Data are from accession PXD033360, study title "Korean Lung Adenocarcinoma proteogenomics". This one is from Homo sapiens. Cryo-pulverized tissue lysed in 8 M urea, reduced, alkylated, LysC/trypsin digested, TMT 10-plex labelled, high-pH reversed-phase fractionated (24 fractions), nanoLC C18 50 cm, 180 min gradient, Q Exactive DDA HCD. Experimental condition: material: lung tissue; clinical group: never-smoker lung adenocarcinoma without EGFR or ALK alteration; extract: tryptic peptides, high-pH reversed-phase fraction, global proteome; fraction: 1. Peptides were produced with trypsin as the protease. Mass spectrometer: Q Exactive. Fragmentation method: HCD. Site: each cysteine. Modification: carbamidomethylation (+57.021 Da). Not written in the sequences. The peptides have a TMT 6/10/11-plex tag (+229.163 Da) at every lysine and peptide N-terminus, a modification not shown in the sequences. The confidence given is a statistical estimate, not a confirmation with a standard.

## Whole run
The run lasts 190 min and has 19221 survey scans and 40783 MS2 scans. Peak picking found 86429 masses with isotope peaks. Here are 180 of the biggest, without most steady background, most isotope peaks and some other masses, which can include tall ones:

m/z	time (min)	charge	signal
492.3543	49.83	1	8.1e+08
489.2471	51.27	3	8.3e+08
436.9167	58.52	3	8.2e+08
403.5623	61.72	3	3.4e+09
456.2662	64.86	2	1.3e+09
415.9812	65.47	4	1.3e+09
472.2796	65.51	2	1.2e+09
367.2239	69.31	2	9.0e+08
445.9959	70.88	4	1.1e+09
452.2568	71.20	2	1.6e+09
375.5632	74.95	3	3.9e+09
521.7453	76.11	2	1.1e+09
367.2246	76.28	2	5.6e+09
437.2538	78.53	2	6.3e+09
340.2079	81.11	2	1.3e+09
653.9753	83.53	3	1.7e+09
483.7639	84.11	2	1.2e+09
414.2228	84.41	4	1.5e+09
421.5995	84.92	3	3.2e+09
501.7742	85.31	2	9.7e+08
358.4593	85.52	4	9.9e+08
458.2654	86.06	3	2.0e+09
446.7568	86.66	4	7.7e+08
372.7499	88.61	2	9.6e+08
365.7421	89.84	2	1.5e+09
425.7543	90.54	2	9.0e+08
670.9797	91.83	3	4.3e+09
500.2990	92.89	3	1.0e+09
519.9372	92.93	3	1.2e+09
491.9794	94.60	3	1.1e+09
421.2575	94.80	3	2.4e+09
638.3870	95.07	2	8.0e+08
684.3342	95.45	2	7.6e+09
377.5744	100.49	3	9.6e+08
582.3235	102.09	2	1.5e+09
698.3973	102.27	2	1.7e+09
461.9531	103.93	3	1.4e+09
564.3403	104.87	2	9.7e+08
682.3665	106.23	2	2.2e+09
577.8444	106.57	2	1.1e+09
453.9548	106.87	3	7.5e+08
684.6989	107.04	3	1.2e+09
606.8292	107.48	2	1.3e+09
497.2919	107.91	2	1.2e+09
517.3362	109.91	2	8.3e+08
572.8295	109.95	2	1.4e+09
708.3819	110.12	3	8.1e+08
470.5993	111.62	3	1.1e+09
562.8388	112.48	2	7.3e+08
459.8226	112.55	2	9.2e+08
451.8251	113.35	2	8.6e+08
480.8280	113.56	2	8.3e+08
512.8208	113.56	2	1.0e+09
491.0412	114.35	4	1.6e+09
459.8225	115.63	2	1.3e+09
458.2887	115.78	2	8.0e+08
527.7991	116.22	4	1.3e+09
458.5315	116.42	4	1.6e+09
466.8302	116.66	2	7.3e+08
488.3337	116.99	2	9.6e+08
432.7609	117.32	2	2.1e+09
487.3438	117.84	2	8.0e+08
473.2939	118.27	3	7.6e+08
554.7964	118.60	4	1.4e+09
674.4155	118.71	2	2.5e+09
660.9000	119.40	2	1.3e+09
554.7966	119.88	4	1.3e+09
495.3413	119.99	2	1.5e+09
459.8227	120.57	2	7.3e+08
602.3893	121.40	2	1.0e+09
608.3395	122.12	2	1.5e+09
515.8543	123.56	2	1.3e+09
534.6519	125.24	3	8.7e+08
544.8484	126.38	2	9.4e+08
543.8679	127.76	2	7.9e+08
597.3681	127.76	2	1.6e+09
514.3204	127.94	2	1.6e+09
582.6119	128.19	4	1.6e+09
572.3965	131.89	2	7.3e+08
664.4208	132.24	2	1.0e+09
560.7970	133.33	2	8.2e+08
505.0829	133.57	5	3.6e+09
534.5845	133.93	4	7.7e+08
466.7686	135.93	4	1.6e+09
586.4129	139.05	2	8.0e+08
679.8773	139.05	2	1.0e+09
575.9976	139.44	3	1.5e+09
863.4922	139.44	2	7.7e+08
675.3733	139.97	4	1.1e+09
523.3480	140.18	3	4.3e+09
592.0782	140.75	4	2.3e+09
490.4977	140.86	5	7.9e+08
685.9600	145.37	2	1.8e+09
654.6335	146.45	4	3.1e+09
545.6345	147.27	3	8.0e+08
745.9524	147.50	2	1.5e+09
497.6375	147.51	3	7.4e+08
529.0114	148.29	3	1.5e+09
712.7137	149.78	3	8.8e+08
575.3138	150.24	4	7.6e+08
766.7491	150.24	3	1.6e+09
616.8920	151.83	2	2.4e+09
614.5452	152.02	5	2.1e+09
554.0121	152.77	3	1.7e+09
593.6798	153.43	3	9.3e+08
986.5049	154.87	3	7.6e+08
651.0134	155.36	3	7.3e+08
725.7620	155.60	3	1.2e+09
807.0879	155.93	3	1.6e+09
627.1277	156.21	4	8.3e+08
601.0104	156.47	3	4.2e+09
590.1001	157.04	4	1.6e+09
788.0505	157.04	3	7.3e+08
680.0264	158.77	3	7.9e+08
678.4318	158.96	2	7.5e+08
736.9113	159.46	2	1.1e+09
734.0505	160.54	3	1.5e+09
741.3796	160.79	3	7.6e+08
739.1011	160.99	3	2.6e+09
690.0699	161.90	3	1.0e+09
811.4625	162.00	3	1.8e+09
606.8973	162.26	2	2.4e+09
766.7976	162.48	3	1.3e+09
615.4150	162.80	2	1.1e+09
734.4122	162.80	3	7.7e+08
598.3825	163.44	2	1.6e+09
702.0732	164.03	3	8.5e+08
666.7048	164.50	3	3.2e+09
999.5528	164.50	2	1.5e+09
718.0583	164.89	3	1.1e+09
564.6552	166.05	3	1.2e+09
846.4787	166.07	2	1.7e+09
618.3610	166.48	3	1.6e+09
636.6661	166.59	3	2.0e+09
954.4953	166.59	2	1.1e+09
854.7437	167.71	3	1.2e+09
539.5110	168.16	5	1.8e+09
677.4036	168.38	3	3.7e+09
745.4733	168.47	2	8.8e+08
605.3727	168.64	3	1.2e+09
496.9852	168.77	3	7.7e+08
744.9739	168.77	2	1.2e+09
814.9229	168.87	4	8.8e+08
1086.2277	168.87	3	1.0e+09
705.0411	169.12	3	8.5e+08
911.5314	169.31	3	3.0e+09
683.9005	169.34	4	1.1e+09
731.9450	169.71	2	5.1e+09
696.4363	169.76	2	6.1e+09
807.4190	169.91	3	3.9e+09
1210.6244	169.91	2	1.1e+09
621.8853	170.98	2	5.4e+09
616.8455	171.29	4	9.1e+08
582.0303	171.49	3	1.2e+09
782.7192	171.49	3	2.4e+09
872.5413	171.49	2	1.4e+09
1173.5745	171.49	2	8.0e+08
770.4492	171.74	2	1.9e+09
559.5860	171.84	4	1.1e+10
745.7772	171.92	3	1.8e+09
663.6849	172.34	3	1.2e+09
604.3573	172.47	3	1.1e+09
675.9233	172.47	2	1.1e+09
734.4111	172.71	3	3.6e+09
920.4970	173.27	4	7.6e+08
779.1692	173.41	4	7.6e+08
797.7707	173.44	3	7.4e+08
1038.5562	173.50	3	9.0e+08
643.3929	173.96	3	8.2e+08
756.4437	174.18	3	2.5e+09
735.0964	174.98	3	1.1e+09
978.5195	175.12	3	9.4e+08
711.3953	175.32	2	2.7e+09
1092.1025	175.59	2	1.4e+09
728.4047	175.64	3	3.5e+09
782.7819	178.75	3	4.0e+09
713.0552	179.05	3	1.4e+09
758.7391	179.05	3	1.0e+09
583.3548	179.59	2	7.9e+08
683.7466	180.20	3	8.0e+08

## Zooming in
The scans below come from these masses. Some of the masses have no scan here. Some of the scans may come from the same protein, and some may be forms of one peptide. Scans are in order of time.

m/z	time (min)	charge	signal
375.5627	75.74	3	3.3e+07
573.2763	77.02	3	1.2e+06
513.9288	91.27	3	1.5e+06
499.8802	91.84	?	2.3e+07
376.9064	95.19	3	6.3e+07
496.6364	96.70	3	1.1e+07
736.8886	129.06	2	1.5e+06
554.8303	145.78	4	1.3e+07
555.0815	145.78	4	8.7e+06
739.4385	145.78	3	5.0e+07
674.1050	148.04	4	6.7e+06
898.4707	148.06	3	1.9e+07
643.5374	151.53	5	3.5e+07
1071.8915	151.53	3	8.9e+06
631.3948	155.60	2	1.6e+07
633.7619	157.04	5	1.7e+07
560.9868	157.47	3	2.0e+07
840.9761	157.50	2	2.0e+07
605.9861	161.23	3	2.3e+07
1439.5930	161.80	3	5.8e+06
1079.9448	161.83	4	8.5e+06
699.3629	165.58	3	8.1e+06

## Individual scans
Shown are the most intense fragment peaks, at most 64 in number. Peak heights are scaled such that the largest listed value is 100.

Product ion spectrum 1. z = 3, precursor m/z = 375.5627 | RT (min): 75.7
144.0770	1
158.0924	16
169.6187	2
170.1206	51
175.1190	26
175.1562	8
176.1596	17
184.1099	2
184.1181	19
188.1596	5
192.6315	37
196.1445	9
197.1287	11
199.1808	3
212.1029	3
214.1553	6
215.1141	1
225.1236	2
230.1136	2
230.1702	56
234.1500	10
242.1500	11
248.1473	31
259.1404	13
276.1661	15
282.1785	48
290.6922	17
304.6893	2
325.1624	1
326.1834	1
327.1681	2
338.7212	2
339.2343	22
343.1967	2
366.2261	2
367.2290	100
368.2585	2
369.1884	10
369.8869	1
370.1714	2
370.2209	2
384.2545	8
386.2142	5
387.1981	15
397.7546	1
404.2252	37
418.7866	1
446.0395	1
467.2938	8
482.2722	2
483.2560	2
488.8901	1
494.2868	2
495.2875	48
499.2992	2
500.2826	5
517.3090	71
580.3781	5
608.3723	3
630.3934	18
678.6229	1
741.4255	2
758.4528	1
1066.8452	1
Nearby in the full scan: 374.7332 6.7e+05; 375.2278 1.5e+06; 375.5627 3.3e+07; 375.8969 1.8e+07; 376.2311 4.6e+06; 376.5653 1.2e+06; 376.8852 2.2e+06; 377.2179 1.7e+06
Candidate: HQILQTR
ID confidence: 99%
Peak annotations:
- 175.12: y1
- 276.17: y2
- 404.23: y3
- 517.31: y4
- 630.39: y5
- 758.45: y6
- 367.23: b1
- 184.12: b1++
- 495.29: b2
- 248.15: b2++
- 608.37: b3
- 304.69: b3++
- 158.09: y1-NH3
- 259.14: y2-NH3
- 386.21: y3-H2O
- 387.20: y3-NH3
- 499.30: y4-H2O
- 500.28: y4-NH3
- 741.43: y6-NH3
- 339.23: a1
- 467.29: a2
- 580.38: a3
- 369.89: precursor-NH3+++
- 212.10: internal QT-H2O
- 214.16: internal QI-CO
- 230.11: internal QT
- 242.15: internal QI
- 343.20: internal LQT
- 230.17: intact tag
- 370.22: precursor-NH3+++ M+1

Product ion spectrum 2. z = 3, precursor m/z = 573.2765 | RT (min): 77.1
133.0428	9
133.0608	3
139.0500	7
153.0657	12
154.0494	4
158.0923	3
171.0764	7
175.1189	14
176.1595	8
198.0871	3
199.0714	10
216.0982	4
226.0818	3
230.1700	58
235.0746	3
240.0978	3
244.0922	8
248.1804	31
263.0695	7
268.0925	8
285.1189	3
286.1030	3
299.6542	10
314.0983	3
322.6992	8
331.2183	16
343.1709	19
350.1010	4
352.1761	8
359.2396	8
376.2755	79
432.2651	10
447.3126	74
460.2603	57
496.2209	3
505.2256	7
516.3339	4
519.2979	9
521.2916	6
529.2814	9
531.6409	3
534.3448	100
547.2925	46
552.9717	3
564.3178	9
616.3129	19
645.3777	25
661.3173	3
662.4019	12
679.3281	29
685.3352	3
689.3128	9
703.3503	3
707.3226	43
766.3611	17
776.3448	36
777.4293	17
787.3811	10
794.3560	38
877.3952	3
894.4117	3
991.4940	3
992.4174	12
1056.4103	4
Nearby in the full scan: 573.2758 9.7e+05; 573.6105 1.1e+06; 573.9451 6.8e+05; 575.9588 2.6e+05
Candidate: TESCSM[Oxidation]DQSAK
ID confidence: 99%
Peak annotations:
- 376.28: y1
- 447.31: y2
- 534.34: y3
- 662.40: y4
- 777.43: y5
- 331.22: b1
- 460.26: b2
- 547.29: b3
- 707.32: b4
- 794.36: b5
- 1056.41: b7
- 516.33: y3-H2O
- 645.38: y4-NH3
- 322.70: y4-H2O++
- 529.28: b3-H2O
- 689.31: b4-H2O
- 776.34: b5-H2O
- 877.40: b6-CH4SO
- 992.42: b7-CH4SO
- 432.27: a2
- 519.30: a3
- 679.33: a4
- 766.36: a5
- 198.09: internal QS-H2O
- 216.10: internal QS
- 235.07: internal SM[Oxidation]
- 244.09: internal DQ
- 263.07: internal M[Oxidation]D
- 350.10: internal SM[Oxidation]D
- 133.04: C(cam) immonium
- 230.17: intact tag

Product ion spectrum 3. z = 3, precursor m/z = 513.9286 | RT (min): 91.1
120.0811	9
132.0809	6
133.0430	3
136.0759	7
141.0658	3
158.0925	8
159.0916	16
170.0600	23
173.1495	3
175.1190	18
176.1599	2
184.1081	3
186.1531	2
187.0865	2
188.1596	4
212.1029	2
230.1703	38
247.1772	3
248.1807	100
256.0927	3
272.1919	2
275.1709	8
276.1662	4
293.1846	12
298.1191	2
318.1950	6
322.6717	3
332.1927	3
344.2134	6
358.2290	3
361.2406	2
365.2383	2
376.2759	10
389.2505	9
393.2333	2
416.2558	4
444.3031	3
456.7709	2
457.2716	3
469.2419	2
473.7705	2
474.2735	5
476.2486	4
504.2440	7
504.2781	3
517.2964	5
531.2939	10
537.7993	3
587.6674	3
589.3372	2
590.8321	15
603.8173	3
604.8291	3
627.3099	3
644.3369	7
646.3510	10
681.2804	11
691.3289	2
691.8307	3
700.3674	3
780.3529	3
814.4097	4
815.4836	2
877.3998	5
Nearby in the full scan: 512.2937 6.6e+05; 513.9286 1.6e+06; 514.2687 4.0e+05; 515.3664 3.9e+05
Candidate: YRNPVSQCMR
ID confidence: 99%
Peak annotations:
- 175.12: y1
- 681.28: y5
- 780.35: y6
- 877.40: y7
- 393.23: b1
- 275.17: b2++
- 332.19: b3++
- 473.77: b6++
- 537.80: b7++
- 158.09: y1-NH3
- 646.35: b3-NH3
- 365.24: a1
- 133.04: C(cam) immonium
- 136.08: Y immonium
- 230.17: intact tag

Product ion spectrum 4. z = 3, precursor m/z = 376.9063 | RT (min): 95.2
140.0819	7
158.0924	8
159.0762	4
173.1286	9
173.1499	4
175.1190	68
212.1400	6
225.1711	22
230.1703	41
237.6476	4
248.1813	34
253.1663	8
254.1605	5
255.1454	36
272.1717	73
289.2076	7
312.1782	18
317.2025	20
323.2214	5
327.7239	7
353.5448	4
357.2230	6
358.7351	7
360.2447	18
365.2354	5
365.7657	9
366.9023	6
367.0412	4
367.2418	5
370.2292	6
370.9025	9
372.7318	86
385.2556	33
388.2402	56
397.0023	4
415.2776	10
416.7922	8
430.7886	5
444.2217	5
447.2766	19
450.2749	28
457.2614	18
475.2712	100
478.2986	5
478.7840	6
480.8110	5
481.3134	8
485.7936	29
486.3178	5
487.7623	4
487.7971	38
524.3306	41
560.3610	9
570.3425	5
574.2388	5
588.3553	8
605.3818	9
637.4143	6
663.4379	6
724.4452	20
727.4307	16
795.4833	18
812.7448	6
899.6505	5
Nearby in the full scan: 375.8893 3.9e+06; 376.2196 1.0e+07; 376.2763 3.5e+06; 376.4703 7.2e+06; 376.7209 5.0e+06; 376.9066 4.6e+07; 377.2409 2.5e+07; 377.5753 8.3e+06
Candidate: SASIRIPR
ID confidence: 99%
Peak annotations:
- 175.12: y1
- 272.17: y2
- 385.26: y3
- 327.72: y5++
- 317.20: b1
- 388.24: b2
- 475.27: b3
- 588.36: b4
- 372.73: b5++
- 158.09: y1-NH3
- 254.16: y2-H2O
- 255.15: y2-NH3
- 524.33: y4-NH3
- 637.41: y5-NH3
- 724.45: y6-NH3
- 795.48: y7-NH3
- 370.23: b2-H2O
- 457.26: b3-H2O
- 570.34: b4-H2O
- 727.43: b5-NH3
- 289.21: a1
- 360.24: a2
- 447.28: a3
- 560.36: a4
- 370.90: precursor-H2O+++
- 159.08: internal AS
- 357.22: internal SIR
- 230.17: intact tag

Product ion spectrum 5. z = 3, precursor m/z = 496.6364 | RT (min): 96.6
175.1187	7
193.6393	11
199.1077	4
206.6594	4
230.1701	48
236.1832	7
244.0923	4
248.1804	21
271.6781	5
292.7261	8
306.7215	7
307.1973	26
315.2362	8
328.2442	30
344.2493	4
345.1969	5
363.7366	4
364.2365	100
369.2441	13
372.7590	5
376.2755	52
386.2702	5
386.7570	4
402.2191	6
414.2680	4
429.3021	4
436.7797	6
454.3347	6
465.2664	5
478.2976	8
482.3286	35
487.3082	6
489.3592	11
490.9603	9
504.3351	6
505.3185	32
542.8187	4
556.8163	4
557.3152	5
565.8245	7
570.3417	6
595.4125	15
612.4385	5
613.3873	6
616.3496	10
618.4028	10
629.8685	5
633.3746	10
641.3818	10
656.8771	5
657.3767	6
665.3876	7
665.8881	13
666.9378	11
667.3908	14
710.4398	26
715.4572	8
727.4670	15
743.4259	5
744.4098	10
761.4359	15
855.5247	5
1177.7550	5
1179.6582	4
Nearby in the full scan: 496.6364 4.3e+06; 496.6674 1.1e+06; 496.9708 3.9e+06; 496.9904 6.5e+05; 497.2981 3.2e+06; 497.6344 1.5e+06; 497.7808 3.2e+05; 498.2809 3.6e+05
Candidate: RLLDQQEK
ID confidence: 99%
Peak annotations:
- 376.28: y1
- 505.32: y2
- 633.37: y3
- 761.44: y4
- 386.27: b1
- 193.64: b1++
- 612.44: b3
- 306.72: b3++
- 727.47: b4
- 364.24: b4++
- 855.52: b5
- 556.82: b7++
- 487.31: y2-H2O
- 616.35: y3-NH3
- 743.43: y4-H2O
- 744.41: y4-NH3
- 542.82: y7-H2O++
- 482.33: b2-NH3
- 595.41: b3-NH3
- 710.44: b4-NH3
- 490.96: precursor-NH3+++
- 244.09: internal DQ
- 230.17: intact tag
- 557.32: b7++ M+1

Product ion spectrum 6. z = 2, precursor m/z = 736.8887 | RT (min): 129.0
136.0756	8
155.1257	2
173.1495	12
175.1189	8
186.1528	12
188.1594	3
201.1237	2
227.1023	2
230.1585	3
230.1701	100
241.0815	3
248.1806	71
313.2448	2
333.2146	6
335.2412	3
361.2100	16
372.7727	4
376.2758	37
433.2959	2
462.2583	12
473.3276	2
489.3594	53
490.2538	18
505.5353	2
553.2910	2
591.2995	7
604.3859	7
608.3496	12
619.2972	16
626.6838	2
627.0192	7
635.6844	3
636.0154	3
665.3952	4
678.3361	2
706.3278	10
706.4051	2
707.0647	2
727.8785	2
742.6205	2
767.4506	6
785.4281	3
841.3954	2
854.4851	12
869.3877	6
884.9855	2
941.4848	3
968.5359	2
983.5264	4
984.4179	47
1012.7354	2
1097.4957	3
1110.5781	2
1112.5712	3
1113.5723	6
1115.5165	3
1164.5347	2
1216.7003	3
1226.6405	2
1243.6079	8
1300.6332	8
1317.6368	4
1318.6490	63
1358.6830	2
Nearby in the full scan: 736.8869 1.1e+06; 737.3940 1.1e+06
Candidate: MEESYDLK
ID confidence: 99%
Peak annotations:
- 376.28: y1
- 489.36: y2
- 604.39: y3
- 767.45: y4
- 854.49: y5
- 983.53: y6
- 1112.57: y7
- 361.21: b1
- 490.25: b2
- 619.30: b3
- 706.33: b4
- 869.39: b5
- 984.42: b6
- 1097.50: b7
- 333.21: a1
- 462.26: a2
- 591.30: a3
- 678.34: a4
- 841.40: a5
- 727.88: precursor-H2O++
- 136.08: Y immonium
- 230.17: intact tag

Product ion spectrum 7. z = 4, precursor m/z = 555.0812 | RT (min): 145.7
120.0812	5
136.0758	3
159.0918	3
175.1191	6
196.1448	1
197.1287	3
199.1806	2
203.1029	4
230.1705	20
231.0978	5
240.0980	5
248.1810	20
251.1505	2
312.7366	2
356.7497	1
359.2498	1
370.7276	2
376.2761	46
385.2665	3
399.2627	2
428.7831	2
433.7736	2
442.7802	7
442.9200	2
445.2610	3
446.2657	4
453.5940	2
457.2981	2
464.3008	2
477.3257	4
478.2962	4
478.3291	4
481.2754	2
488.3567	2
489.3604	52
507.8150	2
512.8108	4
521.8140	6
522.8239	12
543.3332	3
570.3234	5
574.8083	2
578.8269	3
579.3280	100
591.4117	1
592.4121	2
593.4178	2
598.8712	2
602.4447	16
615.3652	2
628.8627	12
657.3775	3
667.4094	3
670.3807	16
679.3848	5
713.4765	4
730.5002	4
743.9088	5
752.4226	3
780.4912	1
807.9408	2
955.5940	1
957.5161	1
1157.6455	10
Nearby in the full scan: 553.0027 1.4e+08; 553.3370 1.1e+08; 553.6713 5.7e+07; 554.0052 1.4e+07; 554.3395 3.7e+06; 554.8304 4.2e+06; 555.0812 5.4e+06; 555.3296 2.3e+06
Candidate: RLQGLSASDVTEQIIK picked at isotope +1
ID confidence: 99%
Peak annotations:
- 376.28: y1
- 489.36: y2
- 602.44: y3
- 730.50: y4
- 399.26: b5++
- 442.78: b6++
- 955.59: b7
- 478.30: b7++
- 521.81: b8++
- 1157.65: b9
- 579.33: b9++
- 628.86: b10++
- 679.38: b11++
- 743.91: b12++
- 807.94: b13++
- 359.25: y1-NH3
- 713.48: y4-NH3
- 667.41: b4-NH3
- 780.49: b5-NH3
- 433.77: b6-H2O++
- 512.81: b8-H2O++
- 570.32: b9-H2O++
- 670.38: b11-H2O++
- 203.10: internal TE-CO
- 231.10: internal TE
- 230.17: intact tag

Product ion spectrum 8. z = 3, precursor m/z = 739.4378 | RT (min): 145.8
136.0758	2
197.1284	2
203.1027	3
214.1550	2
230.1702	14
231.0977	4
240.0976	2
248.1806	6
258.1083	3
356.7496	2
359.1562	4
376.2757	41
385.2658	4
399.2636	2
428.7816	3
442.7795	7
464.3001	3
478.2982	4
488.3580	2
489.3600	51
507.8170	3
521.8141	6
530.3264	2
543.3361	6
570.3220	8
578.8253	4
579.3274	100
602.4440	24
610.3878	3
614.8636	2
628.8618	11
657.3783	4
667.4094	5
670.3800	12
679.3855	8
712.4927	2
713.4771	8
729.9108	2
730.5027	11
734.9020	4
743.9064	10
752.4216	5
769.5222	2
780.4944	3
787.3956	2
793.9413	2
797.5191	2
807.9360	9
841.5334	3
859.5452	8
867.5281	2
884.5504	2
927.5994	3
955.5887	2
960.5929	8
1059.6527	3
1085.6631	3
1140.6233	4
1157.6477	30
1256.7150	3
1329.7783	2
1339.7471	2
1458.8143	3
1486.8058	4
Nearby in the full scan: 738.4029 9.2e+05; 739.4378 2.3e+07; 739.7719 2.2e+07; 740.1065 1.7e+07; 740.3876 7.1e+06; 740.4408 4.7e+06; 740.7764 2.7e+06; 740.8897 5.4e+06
Candidate: RLQGLSASDVTEQIIK
ID confidence: 99%
Peak annotations:
- 376.28: y1
- 489.36: y2
- 602.44: y3
- 730.50: y4
- 859.55: y5
- 960.59: y6
- 1059.65: y7
- 797.52: b5
- 399.26: b5++
- 884.55: b6
- 442.78: b6++
- 955.59: b7
- 478.30: b7++
- 521.81: b8++
- 1157.65: b9
- 579.33: b9++
- 1256.72: b10
- 628.86: b10++
- 679.39: b11++
- 1486.81: b12
- 743.91: b12++
- 807.94: b13++
- 712.49: y4-H2O
- 713.48: y4-NH3
- 841.53: y5-H2O
- 610.39: b3-NH3
- 667.41: b4-NH3
- 780.49: b5-NH3
- 867.53: b6-NH3
- 1140.62: b9-NH3
- 570.32: b9-H2O++
- 1339.75: b11-H2O
- 670.38: b11-H2O++
- 734.90: b12-H2O++
- 769.52: a5
- 927.60: a7
- 1458.81: a12
- 203.10: internal TE-CO
- 231.10: internal TE
- 240.10: internal EQ-H2O
- 258.11: internal EQ
- 359.16: internal TEQ
- 230.17: intact tag

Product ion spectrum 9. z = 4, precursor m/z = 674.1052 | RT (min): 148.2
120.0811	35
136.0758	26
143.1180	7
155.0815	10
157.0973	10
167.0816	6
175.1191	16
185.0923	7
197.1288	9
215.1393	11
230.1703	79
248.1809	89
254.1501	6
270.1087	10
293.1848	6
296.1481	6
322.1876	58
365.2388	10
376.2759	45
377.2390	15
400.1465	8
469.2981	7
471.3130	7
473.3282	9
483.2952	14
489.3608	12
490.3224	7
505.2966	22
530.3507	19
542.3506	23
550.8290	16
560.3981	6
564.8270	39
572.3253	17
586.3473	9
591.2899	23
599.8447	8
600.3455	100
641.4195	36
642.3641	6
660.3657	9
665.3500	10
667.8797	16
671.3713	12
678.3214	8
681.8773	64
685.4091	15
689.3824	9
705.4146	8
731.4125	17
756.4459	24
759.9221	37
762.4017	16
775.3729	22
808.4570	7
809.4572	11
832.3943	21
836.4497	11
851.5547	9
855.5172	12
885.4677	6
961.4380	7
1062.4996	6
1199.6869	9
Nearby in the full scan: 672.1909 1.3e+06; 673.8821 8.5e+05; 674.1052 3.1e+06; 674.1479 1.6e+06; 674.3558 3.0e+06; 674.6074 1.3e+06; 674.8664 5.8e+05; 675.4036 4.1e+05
Candidate: KYNTYAYVGLTEGPSPGDFR
ID confidence: 99%
Peak annotations:
- 175.12: y1
- 322.19: y2
- 591.29: y5
- 296.15: y5++
- 678.32: y6
- 775.37: y7
- 832.39: y8
- 961.44: y9
- 483.30: b4++
- 564.83: b5++
- 1199.69: b6
- 600.35: b6++
- 681.88: b7++
- 731.41: b8++
- 759.92: b9++
- 155.08: internal GP
- 157.10: internal VG
- 167.08: internal PS-H2O
- 185.09: internal PS
- 197.13: internal LT-H2O
- 215.14: internal LT
- 270.11: internal PGD
- 120.08: F immonium
- 136.08: Y immonium
- 230.17: intact tag

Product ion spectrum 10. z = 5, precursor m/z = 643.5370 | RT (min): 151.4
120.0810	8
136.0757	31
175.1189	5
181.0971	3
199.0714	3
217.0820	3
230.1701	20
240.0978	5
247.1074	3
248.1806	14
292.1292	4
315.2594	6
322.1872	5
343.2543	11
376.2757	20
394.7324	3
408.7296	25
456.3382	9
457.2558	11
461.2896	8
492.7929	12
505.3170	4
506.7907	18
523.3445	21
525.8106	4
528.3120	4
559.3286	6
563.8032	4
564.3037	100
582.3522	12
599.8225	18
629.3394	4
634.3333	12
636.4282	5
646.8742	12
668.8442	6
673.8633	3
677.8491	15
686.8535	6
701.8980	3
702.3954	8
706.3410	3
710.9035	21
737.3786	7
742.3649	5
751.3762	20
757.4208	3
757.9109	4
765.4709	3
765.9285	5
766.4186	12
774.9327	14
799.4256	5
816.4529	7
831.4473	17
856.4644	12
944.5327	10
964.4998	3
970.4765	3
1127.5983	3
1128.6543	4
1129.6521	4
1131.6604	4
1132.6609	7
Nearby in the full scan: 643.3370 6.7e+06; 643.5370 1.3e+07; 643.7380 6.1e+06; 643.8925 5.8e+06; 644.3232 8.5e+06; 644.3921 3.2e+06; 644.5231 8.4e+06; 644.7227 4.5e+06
Candidate: RQTSGGPVDASSEYQQELERELFK picked at isotope +1
ID confidence: 99%
Peak annotations:
- 376.28: y1
- 523.34: y2
- 636.43: y3
- 765.47: y4
- 461.29: y5++
- 525.81: y6++
- 582.35: y7++
- 646.87: y8++
- 710.90: y9++
- 774.93: y10++
- 856.46: y11++
- 964.50: y13++
- 816.45: b6
- 408.73: b6++
- 457.26: b7++
- 506.79: b8++
- 1127.60: b9
- 564.30: b9++
- 599.82: b10++
- 686.85: b12++
- 751.38: b13++
- 701.90: y9-H2O++
- 702.40: y9-NH3++
- 765.93: y10-H2O++
- 766.42: y10-NH3++
- 799.43: b6-NH3
- 634.33: b11-H2O++
- 677.85: b12-H2O++
- 742.36: b13-H2O++
- 199.07: internal SE-H2O
- 217.08: internal SE
- 292.13: internal YQ
- 120.08: F immonium
- 136.08: Y immonium
- 230.17: intact tag

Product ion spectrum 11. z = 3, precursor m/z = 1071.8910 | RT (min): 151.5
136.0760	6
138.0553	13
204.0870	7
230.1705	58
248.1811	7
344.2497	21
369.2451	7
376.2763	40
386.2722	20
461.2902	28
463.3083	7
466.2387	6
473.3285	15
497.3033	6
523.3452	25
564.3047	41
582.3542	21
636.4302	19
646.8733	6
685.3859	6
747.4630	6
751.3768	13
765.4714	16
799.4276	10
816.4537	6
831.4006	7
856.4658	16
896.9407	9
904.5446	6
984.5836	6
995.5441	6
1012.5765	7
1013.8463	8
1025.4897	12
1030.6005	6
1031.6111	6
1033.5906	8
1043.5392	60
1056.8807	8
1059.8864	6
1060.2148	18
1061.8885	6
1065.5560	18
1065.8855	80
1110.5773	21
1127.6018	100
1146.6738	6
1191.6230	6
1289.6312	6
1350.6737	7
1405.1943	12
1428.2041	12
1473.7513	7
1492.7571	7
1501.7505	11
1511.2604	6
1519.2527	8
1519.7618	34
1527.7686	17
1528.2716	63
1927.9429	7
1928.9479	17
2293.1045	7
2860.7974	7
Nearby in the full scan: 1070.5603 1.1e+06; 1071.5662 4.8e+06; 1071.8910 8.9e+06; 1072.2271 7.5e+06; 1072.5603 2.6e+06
Candidate: RQTSGGPVDASSEYQQELERELFK picked at isotope +1
ID confidence: 99%
Peak annotations:
- 376.28: y1
- 523.35: y2
- 636.43: y3
- 765.47: y4
- 461.29: y5++
- 582.35: y7++
- 646.87: y8++
- 856.47: y11++
- 1043.54: y15++
- 386.27: b1
- 816.45: b6
- 1012.58: b8
- 1127.60: b9
- 564.30: b9++
- 1501.75: b13
- 751.38: b13++
- 896.94: b15++
- 1025.49: b17++
- 747.46: y4-H2O
- 904.54: y5-NH3
- 1033.59: y6-NH3
- 1146.67: y7-NH3
- 1405.19: y23-H2O++
- 497.30: b2-NH3
- 685.39: b4-NH3
- 799.43: b6-NH3
- 995.54: b8-NH3
- 1110.58: b9-NH3
- 984.58: a8
- 1473.75: a13
- 1065.56: precursor-H2O+++
- 1065.89: precursor-NH3+++
- 136.08: Y immonium
- 230.17: intact tag

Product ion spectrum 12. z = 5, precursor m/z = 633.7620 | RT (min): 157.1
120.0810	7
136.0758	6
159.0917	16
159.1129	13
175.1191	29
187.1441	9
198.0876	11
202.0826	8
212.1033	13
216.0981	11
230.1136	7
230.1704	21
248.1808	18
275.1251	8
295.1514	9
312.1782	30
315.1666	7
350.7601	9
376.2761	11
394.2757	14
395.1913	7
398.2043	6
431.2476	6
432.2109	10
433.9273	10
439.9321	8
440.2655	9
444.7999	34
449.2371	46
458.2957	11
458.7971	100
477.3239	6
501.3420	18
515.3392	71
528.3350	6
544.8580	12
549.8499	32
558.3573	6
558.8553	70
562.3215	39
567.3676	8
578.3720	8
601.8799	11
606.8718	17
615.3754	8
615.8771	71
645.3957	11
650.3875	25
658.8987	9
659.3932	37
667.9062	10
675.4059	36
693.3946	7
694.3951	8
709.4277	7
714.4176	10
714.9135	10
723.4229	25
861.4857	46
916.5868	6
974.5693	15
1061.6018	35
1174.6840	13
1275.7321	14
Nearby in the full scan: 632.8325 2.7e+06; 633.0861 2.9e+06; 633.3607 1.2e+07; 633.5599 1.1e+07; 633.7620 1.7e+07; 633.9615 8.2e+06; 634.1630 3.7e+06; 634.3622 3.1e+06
Candidate: KLSELSNSQQSVQTLSLWLIHHR picked at isotope +2
ID confidence: 98%
Peak annotations:
- 175.12: y1
- 312.18: y2
- 449.24: y3
- 562.32: y4
- 675.41: y5
- 861.49: y6
- 431.25: y6++
- 974.57: y7
- 1061.60: y8
- 1174.68: y9
- 1275.73: y10
- 350.76: b2++
- 394.28: b3++
- 916.59: b4
- 458.80: b4++
- 515.34: b5++
- 558.86: b6++
- 615.88: b7++
- 659.39: b8++
- 723.42: b9++
- 295.15: y2-NH3
- 432.21: y3-NH3
- 693.39: y11-H2O++
- 549.85: b6-H2O++
- 606.87: b7-H2O++
- 650.39: b8-H2O++
- 714.42: b9-H2O++
- 714.91: b9-NH3++
- 198.09: internal SQ-H2O
- 202.08: internal SN
- 212.10: internal QT-H2O
- 216.10: internal SQ
- 230.11: internal QT
- 275.13: internal HH
- 315.17: internal LSN
- 159.09: W immonium
- 230.17: intact tag

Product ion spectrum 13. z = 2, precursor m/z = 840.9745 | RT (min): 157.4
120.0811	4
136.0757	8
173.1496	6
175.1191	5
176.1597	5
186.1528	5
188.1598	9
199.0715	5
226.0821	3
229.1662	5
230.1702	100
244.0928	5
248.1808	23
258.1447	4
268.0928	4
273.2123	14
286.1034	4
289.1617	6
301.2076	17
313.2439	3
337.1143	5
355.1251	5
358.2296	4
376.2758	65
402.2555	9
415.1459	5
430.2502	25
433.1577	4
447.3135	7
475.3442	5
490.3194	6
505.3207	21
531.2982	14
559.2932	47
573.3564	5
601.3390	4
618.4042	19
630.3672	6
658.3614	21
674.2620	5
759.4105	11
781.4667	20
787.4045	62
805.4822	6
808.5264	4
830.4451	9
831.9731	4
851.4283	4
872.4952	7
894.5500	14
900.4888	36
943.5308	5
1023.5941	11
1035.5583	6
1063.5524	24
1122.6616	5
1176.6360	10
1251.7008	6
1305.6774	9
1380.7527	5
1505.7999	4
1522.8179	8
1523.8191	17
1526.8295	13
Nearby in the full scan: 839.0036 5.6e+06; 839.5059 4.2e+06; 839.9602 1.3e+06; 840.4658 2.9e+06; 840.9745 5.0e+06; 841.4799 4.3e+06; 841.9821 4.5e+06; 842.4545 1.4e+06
Candidate: AEEVELYLEK
ID confidence: 99%
Peak annotations:
- 376.28: y1
- 505.32: y2
- 618.40: y3
- 781.47: y4
- 894.55: y5
- 1023.59: y6
- 1122.66: y7
- 1251.70: y8
- 1380.75: y9
- 301.21: b1
- 430.25: b2
- 559.29: b3
- 658.36: b4
- 787.40: b5
- 900.49: b6
- 1063.55: b7
- 1176.64: b8
- 1305.68: b9
- 273.21: a1
- 402.26: a2
- 531.30: a3
- 630.37: a4
- 759.41: a5
- 872.50: a6
- 1035.56: a7
- 831.97: precursor-H2O++
- 136.08: Y immonium
- 230.17: intact tag

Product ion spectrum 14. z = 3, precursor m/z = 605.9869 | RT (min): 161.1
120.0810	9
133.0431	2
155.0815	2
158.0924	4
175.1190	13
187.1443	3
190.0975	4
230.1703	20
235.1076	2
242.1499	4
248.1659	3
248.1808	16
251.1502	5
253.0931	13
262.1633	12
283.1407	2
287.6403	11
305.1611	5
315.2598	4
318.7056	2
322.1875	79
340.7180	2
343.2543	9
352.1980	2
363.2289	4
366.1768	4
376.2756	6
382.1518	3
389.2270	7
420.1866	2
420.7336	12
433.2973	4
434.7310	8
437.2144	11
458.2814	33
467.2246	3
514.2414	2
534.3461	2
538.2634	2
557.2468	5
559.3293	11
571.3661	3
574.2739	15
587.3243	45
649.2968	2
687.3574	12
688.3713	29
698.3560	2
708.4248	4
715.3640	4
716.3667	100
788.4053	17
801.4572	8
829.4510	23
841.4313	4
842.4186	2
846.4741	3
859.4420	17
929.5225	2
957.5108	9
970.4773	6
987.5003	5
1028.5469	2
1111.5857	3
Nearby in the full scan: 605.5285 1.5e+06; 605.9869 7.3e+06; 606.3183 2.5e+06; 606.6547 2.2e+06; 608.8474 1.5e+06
Candidate: LDEELQATLHDFR
ID confidence: 99%
Peak annotations:
- 175.12: y1
- 322.19: y2
- 437.21: y3
- 574.27: y4
- 287.64: y4++
- 687.36: y5
- 788.41: y6
- 859.44: y7
- 987.50: y8
- 343.25: b1
- 458.28: b2
- 587.32: b3
- 716.37: b4
- 829.45: b5
- 957.51: b6
- 1028.55: b7
- 158.09: y1-NH3
- 305.16: y2-NH3
- 420.19: y3-NH3
- 557.25: y4-NH3
- 841.43: y7-H2O
- 842.42: y7-NH3
- 970.48: y8-NH3
- 698.36: b4-H2O
- 1111.59: b8-H2O
- 315.26: a1
- 559.33: a3
- 688.37: a4
- 801.46: a5
- 242.15: internal LQ
- 251.15: internal LH
- 253.09: internal HD
- 352.20: internal TLH
- 366.18: internal LHD
- 467.22: internal TLHD
- 120.08: F immonium
- 230.17: intact tag

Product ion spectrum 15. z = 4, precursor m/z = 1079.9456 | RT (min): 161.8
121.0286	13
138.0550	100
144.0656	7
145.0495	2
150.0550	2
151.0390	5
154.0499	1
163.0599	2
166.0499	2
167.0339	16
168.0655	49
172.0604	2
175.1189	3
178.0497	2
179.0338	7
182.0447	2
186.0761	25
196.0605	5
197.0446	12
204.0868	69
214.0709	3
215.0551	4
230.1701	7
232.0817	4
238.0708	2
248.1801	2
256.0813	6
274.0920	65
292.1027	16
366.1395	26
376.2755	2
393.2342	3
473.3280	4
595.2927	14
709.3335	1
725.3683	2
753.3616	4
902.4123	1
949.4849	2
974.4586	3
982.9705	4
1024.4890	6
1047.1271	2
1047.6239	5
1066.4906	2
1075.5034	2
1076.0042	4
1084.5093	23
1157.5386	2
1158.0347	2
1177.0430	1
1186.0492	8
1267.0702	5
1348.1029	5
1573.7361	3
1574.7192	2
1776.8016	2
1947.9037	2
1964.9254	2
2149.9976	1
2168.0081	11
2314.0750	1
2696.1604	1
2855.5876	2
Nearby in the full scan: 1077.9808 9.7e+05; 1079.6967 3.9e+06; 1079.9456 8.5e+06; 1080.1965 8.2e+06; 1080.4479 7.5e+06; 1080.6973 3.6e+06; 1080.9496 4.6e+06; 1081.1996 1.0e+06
Candidate: YSDGTPVN[Glycan:HexNAc4Hex5Fuc1NeuAc2]YTNWYR picked at isotope +1
ID confidence: 90%
Peak annotations:
- 175.12: y1
- 902.41: y6
- 393.23: b1
- 595.29: b3
- 753.36: b5
- 949.48: b7
- 725.37: a5
- 138.06: ox HexNAc fragment
- 144.07: ox HexNAc fragment
- 168.07: ox HexNAc-2H2O
- 186.08: ox HexNAc-H2O
- 204.09: ox HexNAc
- 274.09: ox NeuAc-H2O
- 292.10: ox NeuAc
- 366.14: ox HexHexNAc
- 982.97: Y0++
- 1084.51: Y1++
- 1157.54: Y1+Fuc++
- 1186.05: Y2++
- 1267.07: Y3++
- 1348.10: Y4++
- 1964.93: Y0
- 2168.01: Y1
- 2314.08: Y1+Fuc
- 230.17: intact tag
- 1158.03: Y1+Fuc++ M+1

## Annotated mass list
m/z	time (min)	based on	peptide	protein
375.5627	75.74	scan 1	HQILQTR	SFTPA1 (or a close relative)
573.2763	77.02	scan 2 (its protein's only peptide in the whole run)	TESCSM[Oxidation]DQSAK	CTSE (rests on one peptide)
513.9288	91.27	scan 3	YRNPVSQCMR	TARDBP
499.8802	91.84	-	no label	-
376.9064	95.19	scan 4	SASIRIPR	GLUL
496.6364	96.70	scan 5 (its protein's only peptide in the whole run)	RLLDQQEK	SLC38A10 (rests on one peptide)
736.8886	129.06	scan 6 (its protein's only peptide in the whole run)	MEESYDLK	SERPINB4 (rests on one peptide)
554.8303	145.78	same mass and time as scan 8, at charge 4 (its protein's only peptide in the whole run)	RLQGLSASDVTEQIIK	MBD2 (rests on one peptide)
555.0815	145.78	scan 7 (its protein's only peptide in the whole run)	RLQGLSASDVTEQIIK picked at isotope +1	MBD2 (rests on one peptide)
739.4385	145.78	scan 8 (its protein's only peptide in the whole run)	RLQGLSASDVTEQIIK	MBD2 (rests on one peptide)
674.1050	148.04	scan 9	KYNTYAYVGLTEGPSPGDFR	SFTPA1 (or a close relative)
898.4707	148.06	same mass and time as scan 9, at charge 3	KYNTYAYVGLTEGPSPGDFR	SFTPA1 (or a close relative)
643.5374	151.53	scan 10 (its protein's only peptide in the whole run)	RQTSGGPVDASSEYQQELERELFK picked at isotope +1	ATP5PF (rests on one peptide)
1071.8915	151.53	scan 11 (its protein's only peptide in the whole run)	RQTSGGPVDASSEYQQELERELFK picked at isotope +1	ATP5PF (rests on one peptide)
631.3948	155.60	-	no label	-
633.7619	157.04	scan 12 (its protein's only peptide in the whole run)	KLSELSNSQQSVQTLSLWLIHHR picked at isotope +2	RPRD1B (or a close relative) (rests on one peptide)
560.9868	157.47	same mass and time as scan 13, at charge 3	AEEVELYLEK	TMEM87A
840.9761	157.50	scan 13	AEEVELYLEK	TMEM87A
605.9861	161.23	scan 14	LDEELQATLHDFR	SFTPA1 (or a close relative)
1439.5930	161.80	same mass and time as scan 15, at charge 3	YSDGTPVN[Glycan:HexNAc4Hex5Fuc1NeuAc2]YTNWYR picked at isotope +1	SFTPA1 (or a close relative)
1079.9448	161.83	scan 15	YSDGTPVN[Glycan:HexNAc4Hex5Fuc1NeuAc2]YTNWYR picked at isotope +1	SFTPA1 (or a close relative)
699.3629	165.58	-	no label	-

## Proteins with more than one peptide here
- Scans 1, 9, 14 and 15: 4 peptides of Pulmonary surfactant-associated protein A1 (SFTPA1, Q8IWL2). These scans cover residues 103-122 and 180-213 of its 248 residues. Each could also come from a close relative.